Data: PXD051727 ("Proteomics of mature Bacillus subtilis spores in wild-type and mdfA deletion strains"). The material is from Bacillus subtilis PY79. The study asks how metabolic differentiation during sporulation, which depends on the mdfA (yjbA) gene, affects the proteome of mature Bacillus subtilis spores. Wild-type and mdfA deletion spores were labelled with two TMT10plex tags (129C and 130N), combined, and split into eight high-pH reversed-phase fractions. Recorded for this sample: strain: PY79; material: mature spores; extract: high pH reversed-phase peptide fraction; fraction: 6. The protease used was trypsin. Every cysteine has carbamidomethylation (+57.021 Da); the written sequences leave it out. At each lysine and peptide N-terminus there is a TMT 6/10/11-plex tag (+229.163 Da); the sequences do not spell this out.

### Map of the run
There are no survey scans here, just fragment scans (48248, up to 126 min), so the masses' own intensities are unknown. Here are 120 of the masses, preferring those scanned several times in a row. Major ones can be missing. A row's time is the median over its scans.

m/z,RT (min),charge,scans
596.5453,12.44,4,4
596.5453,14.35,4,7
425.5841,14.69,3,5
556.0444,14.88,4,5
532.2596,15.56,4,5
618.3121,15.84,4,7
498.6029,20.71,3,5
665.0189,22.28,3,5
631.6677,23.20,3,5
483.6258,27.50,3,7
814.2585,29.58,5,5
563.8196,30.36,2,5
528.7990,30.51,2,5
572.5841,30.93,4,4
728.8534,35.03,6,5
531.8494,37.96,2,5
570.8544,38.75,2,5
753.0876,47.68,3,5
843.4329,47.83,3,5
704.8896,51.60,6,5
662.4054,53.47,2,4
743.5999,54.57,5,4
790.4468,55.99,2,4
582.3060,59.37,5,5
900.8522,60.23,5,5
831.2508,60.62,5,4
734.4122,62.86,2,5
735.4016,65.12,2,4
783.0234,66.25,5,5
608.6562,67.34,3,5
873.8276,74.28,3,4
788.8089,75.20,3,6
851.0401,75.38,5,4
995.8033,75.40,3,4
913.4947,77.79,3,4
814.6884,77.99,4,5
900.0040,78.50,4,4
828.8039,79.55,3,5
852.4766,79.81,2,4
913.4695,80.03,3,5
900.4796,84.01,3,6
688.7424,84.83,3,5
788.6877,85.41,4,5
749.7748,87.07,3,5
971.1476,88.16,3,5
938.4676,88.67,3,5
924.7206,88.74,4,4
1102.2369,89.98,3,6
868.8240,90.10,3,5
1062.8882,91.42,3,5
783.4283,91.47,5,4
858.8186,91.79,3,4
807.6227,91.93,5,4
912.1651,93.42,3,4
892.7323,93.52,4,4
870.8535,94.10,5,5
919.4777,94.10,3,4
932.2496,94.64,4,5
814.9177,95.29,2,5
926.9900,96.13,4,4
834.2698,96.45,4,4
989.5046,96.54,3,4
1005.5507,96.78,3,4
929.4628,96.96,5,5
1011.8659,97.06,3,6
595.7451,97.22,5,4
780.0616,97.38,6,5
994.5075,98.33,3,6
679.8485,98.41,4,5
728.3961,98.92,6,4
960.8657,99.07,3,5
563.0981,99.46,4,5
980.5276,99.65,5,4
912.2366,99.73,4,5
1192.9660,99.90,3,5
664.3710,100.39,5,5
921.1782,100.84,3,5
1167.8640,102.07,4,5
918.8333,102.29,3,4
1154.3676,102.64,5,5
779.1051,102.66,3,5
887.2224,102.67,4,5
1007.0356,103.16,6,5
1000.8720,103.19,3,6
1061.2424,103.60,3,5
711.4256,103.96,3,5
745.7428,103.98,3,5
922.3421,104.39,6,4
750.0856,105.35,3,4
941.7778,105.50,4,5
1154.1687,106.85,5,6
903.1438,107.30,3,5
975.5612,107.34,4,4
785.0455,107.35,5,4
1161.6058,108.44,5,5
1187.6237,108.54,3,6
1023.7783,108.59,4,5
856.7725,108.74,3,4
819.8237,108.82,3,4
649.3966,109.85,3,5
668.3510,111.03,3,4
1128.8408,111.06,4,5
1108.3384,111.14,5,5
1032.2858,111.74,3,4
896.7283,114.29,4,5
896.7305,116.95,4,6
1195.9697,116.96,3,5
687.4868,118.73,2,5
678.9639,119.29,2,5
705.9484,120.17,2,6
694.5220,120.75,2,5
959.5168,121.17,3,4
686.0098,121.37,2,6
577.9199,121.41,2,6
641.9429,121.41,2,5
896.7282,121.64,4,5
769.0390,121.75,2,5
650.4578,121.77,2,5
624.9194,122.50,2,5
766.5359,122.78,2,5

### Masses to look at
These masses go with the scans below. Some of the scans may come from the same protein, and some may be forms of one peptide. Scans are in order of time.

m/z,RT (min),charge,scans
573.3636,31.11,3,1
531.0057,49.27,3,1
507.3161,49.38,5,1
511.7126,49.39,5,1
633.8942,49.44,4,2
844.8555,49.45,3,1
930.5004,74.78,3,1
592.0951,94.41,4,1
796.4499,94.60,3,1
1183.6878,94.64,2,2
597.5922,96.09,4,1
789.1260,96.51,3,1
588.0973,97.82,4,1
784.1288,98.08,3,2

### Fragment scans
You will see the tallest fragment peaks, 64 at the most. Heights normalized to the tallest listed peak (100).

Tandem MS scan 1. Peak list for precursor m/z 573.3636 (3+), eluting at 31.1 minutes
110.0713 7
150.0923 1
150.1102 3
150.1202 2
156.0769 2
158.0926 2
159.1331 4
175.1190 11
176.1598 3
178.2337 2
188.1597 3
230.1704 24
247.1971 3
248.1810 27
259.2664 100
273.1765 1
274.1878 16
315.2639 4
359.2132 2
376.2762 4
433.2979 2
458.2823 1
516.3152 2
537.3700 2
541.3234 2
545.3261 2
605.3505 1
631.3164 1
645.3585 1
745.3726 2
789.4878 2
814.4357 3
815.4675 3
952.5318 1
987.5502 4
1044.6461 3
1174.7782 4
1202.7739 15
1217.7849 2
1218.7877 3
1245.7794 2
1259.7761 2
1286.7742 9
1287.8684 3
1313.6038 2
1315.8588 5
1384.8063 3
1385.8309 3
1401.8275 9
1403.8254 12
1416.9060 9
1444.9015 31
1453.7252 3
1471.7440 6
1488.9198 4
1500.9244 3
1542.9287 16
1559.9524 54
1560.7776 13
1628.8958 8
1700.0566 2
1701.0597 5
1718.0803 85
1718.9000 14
Best hit: KKEEIEVR (prob. 0.90)
Source protein: Chaperone protein DnaK (dnaK, P17820)
Identified fragments:
prec: 1718.0803
b6: 1444.9015
intact tag: 230.1704
y2: 274.1878
b4: 1202.7739
y1: 175.1190
a6: 1416.9060
b5: 1315.8588
a4: 1174.7782
a5: 1287.8684
y4: 516.3152
b3^2+: 537.3700
y1-NH3: 158.0926
y5: 645.3585

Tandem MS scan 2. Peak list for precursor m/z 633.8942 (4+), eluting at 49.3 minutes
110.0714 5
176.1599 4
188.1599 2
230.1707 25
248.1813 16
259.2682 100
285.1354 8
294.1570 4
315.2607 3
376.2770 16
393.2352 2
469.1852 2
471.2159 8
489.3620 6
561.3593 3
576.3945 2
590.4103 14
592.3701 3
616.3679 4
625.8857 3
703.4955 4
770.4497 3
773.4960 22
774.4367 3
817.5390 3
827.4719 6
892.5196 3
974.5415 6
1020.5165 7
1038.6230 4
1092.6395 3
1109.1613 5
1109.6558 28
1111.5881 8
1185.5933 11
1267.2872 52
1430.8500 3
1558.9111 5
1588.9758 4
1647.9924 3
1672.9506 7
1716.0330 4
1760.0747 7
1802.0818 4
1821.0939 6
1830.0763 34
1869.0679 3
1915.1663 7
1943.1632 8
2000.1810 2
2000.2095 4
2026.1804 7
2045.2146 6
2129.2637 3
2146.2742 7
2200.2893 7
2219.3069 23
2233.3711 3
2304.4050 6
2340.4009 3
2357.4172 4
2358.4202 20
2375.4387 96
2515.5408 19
Best hit: AKDLGTGKEQNITIK (prob. 0.90)
Source protein: Chaperone protein DnaK (dnaK, P17820)
Identified fragments:
b11: 1830.0763
intact tag: 230.1707
b3: 773.4960
y1: 376.2770
y3: 590.4103
b12: 1943.1632
y12: 1760.0747
a12: 1915.1663
y2: 489.3620
a11: 1802.0818
y4: 703.4955
b10: 1716.0330
y5: 817.5390

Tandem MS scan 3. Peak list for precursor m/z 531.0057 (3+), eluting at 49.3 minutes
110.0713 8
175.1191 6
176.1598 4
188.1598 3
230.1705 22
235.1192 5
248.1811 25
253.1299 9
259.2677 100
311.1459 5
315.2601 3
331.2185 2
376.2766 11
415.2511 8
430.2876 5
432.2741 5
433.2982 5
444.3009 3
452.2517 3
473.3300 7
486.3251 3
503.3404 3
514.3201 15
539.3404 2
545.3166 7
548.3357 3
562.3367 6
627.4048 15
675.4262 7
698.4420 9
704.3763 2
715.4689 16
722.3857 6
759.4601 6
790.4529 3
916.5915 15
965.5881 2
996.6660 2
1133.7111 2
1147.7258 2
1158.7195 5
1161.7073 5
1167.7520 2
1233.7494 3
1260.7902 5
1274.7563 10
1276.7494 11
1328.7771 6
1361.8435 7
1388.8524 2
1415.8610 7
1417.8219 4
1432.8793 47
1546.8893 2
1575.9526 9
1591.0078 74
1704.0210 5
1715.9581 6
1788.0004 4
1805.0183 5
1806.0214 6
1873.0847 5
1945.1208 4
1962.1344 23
Best hit: TLKDLEGK (prob. 0.90)
Source protein: Chaperone protein DnaK (dnaK, P17820)
Identified fragments:
prec: 1591.0078
intact tag: 230.1705
b4: 916.5915
y1: 376.2766
y3-NH3: 545.3166
y4: 675.4262
y3: 562.3367
b6: 1158.7195
y7: 1260.7902
y2: 433.2982
b2: 444.3009
y5: 790.4529
b1: 331.2185
y6: 1147.7258

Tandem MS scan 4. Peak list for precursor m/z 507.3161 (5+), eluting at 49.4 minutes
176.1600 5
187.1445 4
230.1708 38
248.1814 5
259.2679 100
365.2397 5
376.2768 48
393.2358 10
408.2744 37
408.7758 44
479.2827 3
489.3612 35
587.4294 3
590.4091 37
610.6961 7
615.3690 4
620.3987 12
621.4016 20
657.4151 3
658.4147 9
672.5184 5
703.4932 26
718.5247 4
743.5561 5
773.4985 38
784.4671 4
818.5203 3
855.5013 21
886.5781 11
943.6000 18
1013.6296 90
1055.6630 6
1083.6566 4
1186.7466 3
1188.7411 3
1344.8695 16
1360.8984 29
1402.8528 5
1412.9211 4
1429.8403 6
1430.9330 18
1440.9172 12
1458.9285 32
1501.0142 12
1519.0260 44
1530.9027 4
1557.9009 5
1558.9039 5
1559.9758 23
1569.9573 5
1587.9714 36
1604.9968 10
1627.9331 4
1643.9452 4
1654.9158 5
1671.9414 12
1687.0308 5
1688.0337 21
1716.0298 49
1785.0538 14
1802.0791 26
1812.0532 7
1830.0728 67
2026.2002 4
Same neutral mass as scan 2, at another charge and at about the same time. Shared peaks include scan 2's b3, b10, b11, y1, y2, y3 and y4.
Best hit: AKDLGTGKEQNITIK (prob. 0.99)
Source protein: Chaperone protein DnaK (dnaK, P17820)
Identified fragments:
b11: 1830.0728
b10: 1716.0298
y1: 376.2768
intact tag: 230.1708
b3: 773.4985
y3: 590.4091
b9: 1587.9714
y2: 489.3612
b8: 1458.9285
y4: 703.4932
a11: 1802.0791
a9: 1559.9758
a10: 1688.0337
b5: 943.6000
a8: 1430.9330
b8-H2O: 1440.9172
b4: 886.5781
b11^3+: 610.6961
b11-H2O: 1812.0532
b9-H2O: 1569.9573
b13-H2O: 2026.2002
int. KEQ: 615.3690
b7-H2O: 1083.6566

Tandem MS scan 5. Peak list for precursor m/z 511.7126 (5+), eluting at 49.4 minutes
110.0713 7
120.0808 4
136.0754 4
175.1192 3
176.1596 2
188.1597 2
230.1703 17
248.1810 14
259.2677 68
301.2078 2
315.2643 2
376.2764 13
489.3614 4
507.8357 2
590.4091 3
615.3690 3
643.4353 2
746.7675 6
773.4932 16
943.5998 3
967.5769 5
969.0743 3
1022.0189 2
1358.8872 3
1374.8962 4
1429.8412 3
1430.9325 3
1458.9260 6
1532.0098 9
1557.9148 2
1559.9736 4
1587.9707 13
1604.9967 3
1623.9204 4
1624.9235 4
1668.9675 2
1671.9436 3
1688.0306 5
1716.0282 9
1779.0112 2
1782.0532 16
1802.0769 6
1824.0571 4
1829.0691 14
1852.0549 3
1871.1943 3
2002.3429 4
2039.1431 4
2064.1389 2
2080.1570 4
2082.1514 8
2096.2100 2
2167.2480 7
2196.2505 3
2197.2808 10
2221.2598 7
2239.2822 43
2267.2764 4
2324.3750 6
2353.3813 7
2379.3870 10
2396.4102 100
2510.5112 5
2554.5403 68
Best hit: not identified

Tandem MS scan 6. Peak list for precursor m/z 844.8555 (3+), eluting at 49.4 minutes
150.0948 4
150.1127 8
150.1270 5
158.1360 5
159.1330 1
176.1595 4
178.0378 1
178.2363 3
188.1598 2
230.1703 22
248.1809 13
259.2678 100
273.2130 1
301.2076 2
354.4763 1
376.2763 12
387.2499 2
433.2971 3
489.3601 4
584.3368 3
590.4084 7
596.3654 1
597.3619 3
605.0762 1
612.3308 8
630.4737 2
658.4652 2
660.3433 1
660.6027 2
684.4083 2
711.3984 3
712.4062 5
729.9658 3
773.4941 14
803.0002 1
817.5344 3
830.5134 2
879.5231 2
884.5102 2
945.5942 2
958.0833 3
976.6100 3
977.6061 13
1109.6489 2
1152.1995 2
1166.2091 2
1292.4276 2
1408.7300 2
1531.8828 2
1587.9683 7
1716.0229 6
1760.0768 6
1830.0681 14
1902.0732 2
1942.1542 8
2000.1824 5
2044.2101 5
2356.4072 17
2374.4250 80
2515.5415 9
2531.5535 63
The same neutral mass as scan 4, at another charge and at about the same time. The peaks in common include scan 4's b3, b9, b10, b11, y1, y2 and y3.
Best hit: AKDLGTGKEQNITIK (prob. 0.99)
Source protein: Chaperone protein DnaK (dnaK, P17820)
Identified fragments:
intact tag: 230.1703
b3: 773.4941
b11: 1830.0681
y1: 376.2763
b9: 1587.9683
y3: 590.4084
y12: 1760.0768
b10: 1716.0229
b13: 2044.2101
y2: 489.3601
y5: 817.5344
b8^2+: 729.9658
b2: 658.4652
b3^2+: 387.2499
y6: 945.5942
b1: 301.2076
a2: 630.4737
a1: 273.2130

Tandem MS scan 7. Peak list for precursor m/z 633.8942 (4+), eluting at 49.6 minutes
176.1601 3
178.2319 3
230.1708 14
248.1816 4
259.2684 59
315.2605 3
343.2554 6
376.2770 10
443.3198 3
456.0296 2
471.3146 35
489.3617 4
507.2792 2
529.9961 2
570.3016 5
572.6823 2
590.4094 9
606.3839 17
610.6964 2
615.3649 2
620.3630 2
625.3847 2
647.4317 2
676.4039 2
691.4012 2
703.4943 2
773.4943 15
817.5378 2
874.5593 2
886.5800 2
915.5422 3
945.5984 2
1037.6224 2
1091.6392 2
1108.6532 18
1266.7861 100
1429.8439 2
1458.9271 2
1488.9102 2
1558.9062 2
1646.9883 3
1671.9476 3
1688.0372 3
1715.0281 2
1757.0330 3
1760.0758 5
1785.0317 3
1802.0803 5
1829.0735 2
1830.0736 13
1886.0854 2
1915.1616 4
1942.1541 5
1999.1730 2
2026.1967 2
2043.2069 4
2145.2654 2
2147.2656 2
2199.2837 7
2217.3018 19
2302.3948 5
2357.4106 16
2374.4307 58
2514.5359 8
The same precursor as scan 2 and at about the same time. The peaks in common include scan 2's b3, b11, y1, y2, y3, y4, y5 and y12.
Best hit: AKDLGTGKEQNITIK (prob. 0.99)
Source protein: Chaperone protein DnaK (dnaK, P17820)
Identified fragments:
prec^2+: 1266.7861
b3: 773.4943
intact tag: 230.1708
b11: 1830.0736
y1: 376.2770
y3: 590.4094
y12: 1760.0758
a11: 1802.0803
y2: 489.3617
y11: 1646.9883
b11^2+: 915.5422
y4: 703.4943
b10^3+: 572.6823
y5: 817.5378
b4: 886.5800
b11^3+: 610.6964
y9: 1488.9102
b13-H2O: 2026.1967
y6: 945.5984
b9^3+: 529.9961
b8: 1458.9271

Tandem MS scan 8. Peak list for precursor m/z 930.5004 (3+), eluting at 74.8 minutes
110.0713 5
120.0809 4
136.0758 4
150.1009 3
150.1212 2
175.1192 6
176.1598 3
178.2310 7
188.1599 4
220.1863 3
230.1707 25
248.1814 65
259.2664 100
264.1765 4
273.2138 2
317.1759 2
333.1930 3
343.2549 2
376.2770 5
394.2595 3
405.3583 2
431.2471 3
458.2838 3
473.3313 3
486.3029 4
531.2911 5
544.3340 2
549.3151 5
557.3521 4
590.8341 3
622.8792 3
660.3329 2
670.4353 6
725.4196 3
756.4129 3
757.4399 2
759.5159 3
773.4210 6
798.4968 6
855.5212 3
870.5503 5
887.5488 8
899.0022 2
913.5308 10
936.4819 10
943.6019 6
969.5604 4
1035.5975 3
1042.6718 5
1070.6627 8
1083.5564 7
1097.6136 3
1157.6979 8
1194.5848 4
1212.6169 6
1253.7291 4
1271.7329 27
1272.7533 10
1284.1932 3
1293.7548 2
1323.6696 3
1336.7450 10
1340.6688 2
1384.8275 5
Best hit: unknown

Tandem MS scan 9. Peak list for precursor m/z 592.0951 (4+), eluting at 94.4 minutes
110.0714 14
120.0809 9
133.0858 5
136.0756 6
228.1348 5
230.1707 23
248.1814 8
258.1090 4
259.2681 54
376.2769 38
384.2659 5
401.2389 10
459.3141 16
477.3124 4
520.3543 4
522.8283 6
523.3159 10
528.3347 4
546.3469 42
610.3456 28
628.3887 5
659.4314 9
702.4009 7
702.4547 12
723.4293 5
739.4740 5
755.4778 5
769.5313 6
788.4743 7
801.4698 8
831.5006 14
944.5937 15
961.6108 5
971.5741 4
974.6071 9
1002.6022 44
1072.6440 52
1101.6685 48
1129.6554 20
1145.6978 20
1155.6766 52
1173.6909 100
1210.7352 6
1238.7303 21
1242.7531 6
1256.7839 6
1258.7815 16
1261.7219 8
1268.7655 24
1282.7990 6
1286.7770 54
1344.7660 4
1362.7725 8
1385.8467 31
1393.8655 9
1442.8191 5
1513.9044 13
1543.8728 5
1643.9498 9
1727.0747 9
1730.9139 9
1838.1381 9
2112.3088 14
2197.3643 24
Best hit: KDELQTIVQELSM(+15.99)K (prob. 0.99)
Source protein: Chaperone protein DnaK (dnaK, P17820)
Identified fragments:
b6: 1173.6909
b7: 1286.7770
b6-H2O: 1155.6766
b5: 1072.6440
y3-CH4SO: 546.3469
y1: 376.2769
b8: 1385.8467
y3: 610.3456
b7-H2O: 1268.7655
intact tag: 230.1707
a6: 1145.6978
a7: 1258.7815
y2-CH4SO: 459.3141
b4: 944.5937
b3: 831.5006
b9: 1513.9044
b2: 702.4547
y2: 523.3159
y4-CH4SO: 659.4314
y5-CH4SO: 788.4743
y10-H2O^2+: 702.4009
y4: 723.4293
int. VQ: 228.1348
int. QE: 258.1090

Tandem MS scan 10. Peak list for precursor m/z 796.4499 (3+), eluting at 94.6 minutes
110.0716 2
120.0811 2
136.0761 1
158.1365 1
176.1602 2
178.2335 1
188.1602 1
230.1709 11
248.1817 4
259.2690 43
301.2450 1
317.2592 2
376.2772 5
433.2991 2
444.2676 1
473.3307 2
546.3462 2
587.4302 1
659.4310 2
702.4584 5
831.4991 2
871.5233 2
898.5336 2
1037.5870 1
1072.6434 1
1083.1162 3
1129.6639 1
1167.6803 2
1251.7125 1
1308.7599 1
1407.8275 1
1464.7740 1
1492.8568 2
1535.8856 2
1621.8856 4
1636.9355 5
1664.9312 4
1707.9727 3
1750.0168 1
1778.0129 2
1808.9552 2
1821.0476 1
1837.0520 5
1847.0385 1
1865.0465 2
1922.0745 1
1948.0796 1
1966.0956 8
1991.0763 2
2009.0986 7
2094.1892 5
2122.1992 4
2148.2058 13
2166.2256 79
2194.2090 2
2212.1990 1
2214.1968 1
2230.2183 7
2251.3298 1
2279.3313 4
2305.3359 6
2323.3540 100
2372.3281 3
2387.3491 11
Best hit: unknown

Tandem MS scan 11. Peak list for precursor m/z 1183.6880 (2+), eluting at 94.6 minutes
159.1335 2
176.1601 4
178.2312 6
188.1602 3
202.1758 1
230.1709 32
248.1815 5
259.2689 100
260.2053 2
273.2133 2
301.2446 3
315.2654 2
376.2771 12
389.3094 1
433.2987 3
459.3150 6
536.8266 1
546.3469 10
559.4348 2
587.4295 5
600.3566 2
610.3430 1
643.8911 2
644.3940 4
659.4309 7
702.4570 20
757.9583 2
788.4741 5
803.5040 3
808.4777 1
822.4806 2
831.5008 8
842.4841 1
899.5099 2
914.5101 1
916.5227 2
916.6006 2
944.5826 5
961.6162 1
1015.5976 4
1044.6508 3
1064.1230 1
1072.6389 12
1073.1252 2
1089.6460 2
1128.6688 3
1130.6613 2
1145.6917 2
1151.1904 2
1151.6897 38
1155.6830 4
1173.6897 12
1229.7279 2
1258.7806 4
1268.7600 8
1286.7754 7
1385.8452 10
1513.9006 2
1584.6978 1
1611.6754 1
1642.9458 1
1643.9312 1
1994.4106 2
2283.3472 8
Best hit: KDELQTIVQELSM(+15.99)K at M+1 (prob. 0.99)
Source protein: Chaperone protein DnaK (dnaK, P17820)
Identified fragments:
prec-CH4SO^2+ iso1: 1151.6897
intact tag: 230.1709
b2: 702.4570
b6: 1173.6897
y1: 376.2771
b5: 1072.6389
y3-CH4SO: 546.3469
b8: 1385.8452
b3: 831.5008
b7-H2O: 1268.7600
b7: 1286.7754
y4-CH4SO: 659.4309
y2-CH4SO: 459.3150
b4: 944.5826
b1: 587.4295
y5-CH4SO: 788.4741
y7-CH4SO: 1015.5976
b7^2+ iso1: 644.3940
b6-H2O: 1155.6830
a7: 1258.7806
a5: 1044.6508
a3: 803.5040
a6: 1145.6917
b9: 1513.9006
a1: 559.4348
b7^2+: 643.8911
prec-CH4SO^2+: 1151.1904
y9-CH4SO: 1229.7279
b10: 1642.9458
y3: 610.3430

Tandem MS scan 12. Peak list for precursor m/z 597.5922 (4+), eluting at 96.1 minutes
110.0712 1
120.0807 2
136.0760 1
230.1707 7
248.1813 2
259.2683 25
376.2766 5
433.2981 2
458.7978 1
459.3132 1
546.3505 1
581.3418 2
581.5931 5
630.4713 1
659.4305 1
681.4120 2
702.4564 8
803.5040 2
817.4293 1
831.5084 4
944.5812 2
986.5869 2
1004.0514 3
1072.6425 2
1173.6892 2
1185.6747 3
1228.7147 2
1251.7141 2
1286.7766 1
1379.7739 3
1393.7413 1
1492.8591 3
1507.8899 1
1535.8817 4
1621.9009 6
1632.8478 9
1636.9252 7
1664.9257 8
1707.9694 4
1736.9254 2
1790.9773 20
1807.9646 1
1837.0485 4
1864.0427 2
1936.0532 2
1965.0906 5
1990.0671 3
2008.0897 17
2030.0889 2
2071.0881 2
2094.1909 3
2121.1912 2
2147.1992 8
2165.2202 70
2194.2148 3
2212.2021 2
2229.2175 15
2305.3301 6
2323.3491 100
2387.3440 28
Best hit: KDELQTIVQELSM(+15.99)K plus a sodium ion in place of a proton (+21.982 Da), site not determined (prob. 0.40)
Source protein: Chaperone protein DnaK (dnaK, P17820), if the peptide is right
Identified fragments:
prec: 2387.3440
b10: 1664.9257
b2: 702.4564
intact tag: 230.1707
a10: 1636.9252
y12-CH4SO: 1621.9009
prec-CH4SO^4+: 581.5931
y1: 376.2766
y11-CH4SO: 1492.8591
y10-CH4SO: 1379.7739
y9-CH4SO: 1251.7141
b6: 1173.6892
b5: 1072.6425
y13-CH4SO: 1736.9254
b4: 944.5812
a3: 803.5040
y4-CH4SO: 659.4305
b7: 1286.7766
y2-CH4SO: 459.3132

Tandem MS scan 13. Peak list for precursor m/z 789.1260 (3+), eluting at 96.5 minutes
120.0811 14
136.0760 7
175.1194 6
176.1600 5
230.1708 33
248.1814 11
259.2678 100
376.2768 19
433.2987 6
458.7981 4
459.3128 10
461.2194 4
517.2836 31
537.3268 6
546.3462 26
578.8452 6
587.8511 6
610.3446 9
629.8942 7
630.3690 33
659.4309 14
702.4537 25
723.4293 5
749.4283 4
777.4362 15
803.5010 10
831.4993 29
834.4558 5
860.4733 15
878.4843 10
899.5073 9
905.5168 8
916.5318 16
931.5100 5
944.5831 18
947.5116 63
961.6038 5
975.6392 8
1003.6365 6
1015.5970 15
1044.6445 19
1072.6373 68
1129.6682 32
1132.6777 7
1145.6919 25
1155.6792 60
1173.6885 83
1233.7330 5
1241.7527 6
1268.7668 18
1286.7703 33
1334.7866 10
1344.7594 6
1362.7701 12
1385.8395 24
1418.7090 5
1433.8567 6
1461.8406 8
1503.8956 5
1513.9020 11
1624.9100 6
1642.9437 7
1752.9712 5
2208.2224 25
The same neutral mass as scan 9, at another charge, but 2 min later. Recurring here: scan 9's b5, b6, b7, b8, b9, y1, y3 and y4.
Best hit: KDELQTIVQELSM(+15.99)K (prob. 0.99)
Source protein: Chaperone protein DnaK (dnaK, P17820)
Identified fragments:
b6: 1173.6885
b5: 1072.6373
b6-H2O: 1155.6792
b7: 1286.7703
intact tag: 230.1708
b3: 831.4993
y3-CH4SO: 546.3462
b2: 702.4537
a6: 1145.6919
b8: 1385.8395
a5: 1044.6445
y1: 376.2768
b4: 944.5831
b7-H2O: 1268.7668
y6-CH4SO: 916.5318
y7-CH4SO: 1015.5970
y4-CH4SO: 659.4309
b9: 1513.9020
y2-CH4SO: 459.3128
a3: 803.5010
y3: 610.3446
b10: 1642.9437
y5-H2O: 834.4558
y4: 723.4293

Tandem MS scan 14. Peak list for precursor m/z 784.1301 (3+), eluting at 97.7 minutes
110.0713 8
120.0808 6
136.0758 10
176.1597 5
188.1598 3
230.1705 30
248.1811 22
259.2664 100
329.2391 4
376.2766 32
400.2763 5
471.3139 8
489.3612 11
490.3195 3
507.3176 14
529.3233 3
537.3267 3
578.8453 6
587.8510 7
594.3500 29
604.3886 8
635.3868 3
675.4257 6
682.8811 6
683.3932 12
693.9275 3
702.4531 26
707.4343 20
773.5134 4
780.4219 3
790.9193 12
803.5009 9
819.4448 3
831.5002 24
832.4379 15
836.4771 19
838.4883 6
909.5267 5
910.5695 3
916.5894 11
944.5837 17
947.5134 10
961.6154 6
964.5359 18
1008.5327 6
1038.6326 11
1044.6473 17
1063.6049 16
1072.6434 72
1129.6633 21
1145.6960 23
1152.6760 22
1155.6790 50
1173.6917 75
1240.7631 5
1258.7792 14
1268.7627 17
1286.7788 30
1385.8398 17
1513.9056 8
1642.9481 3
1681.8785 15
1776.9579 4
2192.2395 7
Best hit: KDELQTIVQELSMK at M+1 (prob. 0.99)
Source protein: Chaperone protein DnaK (dnaK, P17820)
Identified fragments:
b6: 1173.6917
b5: 1072.6434
b6-H2O: 1155.6790
y1: 376.2766
intact tag: 230.1705
b7: 1286.7788
y3: 594.3500
b2: 702.4531
b3: 831.5002
a6: 1145.6960
y4: 707.4343
y5: 836.4771
y6: 964.5359
b4: 944.5837
b7-H2O: 1268.7627
a5: 1044.6473
b8: 1385.8398
y7: 1063.6049
a7: 1258.7792
y2: 507.3176
a4: 916.5894
y6-NH3: 947.5134
a3: 803.5009
b9: 1513.9056
y5-NH3: 819.4448
b10: 1642.9481

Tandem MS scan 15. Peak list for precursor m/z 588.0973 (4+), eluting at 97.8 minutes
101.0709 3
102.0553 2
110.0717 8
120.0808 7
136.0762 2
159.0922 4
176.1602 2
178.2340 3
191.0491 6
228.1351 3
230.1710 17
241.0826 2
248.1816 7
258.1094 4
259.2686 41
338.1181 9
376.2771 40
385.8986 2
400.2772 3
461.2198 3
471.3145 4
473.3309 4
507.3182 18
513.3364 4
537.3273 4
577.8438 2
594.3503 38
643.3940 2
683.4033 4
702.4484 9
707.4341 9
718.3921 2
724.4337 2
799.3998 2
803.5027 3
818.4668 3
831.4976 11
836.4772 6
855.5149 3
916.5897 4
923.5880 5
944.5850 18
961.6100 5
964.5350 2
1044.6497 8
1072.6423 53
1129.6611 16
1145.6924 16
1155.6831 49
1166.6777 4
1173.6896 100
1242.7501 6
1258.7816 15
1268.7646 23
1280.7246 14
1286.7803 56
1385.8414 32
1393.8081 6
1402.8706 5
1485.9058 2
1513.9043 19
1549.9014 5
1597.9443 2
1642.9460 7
Against scan 9, this peptide measures about 15.99 Da lighter. Shared peaks include that scan's b3, b4, b5, b6, b7, b8, b9 and y1. Shifted by that mass: that scan's y2 to 507.3182, y3 to 594.3503, y4 to 707.4341.
Best hit: KDELQTIVQELSMK (prob. 0.99)
Source protein: Chaperone protein DnaK (dnaK, P17820)
Identified fragments:
b6: 1173.6896
b7: 1286.7803
b5: 1072.6423
b6-H2O: 1155.6831
y1: 376.2771
y3: 594.3503
b8: 1385.8414
b7-H2O: 1268.7646
b9: 1513.9043
b4: 944.5850
y2: 507.3182
intact tag: 230.1710
a6: 1145.6924
a7: 1258.7816
b3: 831.4976
y4: 707.4341
a5: 1044.6497
b10: 1642.9460
y5: 836.4772
int. QE: 258.1094
a4: 916.5897
a3: 803.5027
int. VQ: 228.1351
y5-H2O: 818.4668
imm(Q): 101.0709
a9: 1485.9058
y6: 964.5350
imm(E): 102.0553

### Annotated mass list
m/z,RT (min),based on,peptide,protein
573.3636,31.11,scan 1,KKEEIEVR,dnaK
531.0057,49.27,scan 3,TLKDLEGK,dnaK
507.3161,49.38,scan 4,AKDLGTGKEQNITIK,dnaK
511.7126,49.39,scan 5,no label,-
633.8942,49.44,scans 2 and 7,AKDLGTGKEQNITIK,dnaK
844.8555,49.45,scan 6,AKDLGTGKEQNITIK,dnaK
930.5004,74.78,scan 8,no label,-
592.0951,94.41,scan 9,KDELQTIVQELSM(+15.99)K,dnaK
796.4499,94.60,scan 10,no label,-
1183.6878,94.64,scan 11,KDELQTIVQELSM(+15.99)K at M+1,dnaK
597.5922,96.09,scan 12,KDELQTIVQELSM(+15.99)K + a sodium ion in place of a proton (+21.982 Da) (site open) (only a guess),"dnaK, if the peptide is right"
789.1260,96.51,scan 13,KDELQTIVQELSM(+15.99)K,dnaK
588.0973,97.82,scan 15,KDELQTIVQELSMK,dnaK
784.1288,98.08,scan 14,KDELQTIVQELSMK at M+1,dnaK

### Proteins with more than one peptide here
- Scans 1, 2, 3, 4, 6, 7, 9, 11, 13, 14 and 15: 4 peptides of Chaperone protein DnaK (dnaK, P17820). These scans cover residues 458-472, 499-506, 519-526 and 558-571 of its 611 residues. Scan 12 may belong here too.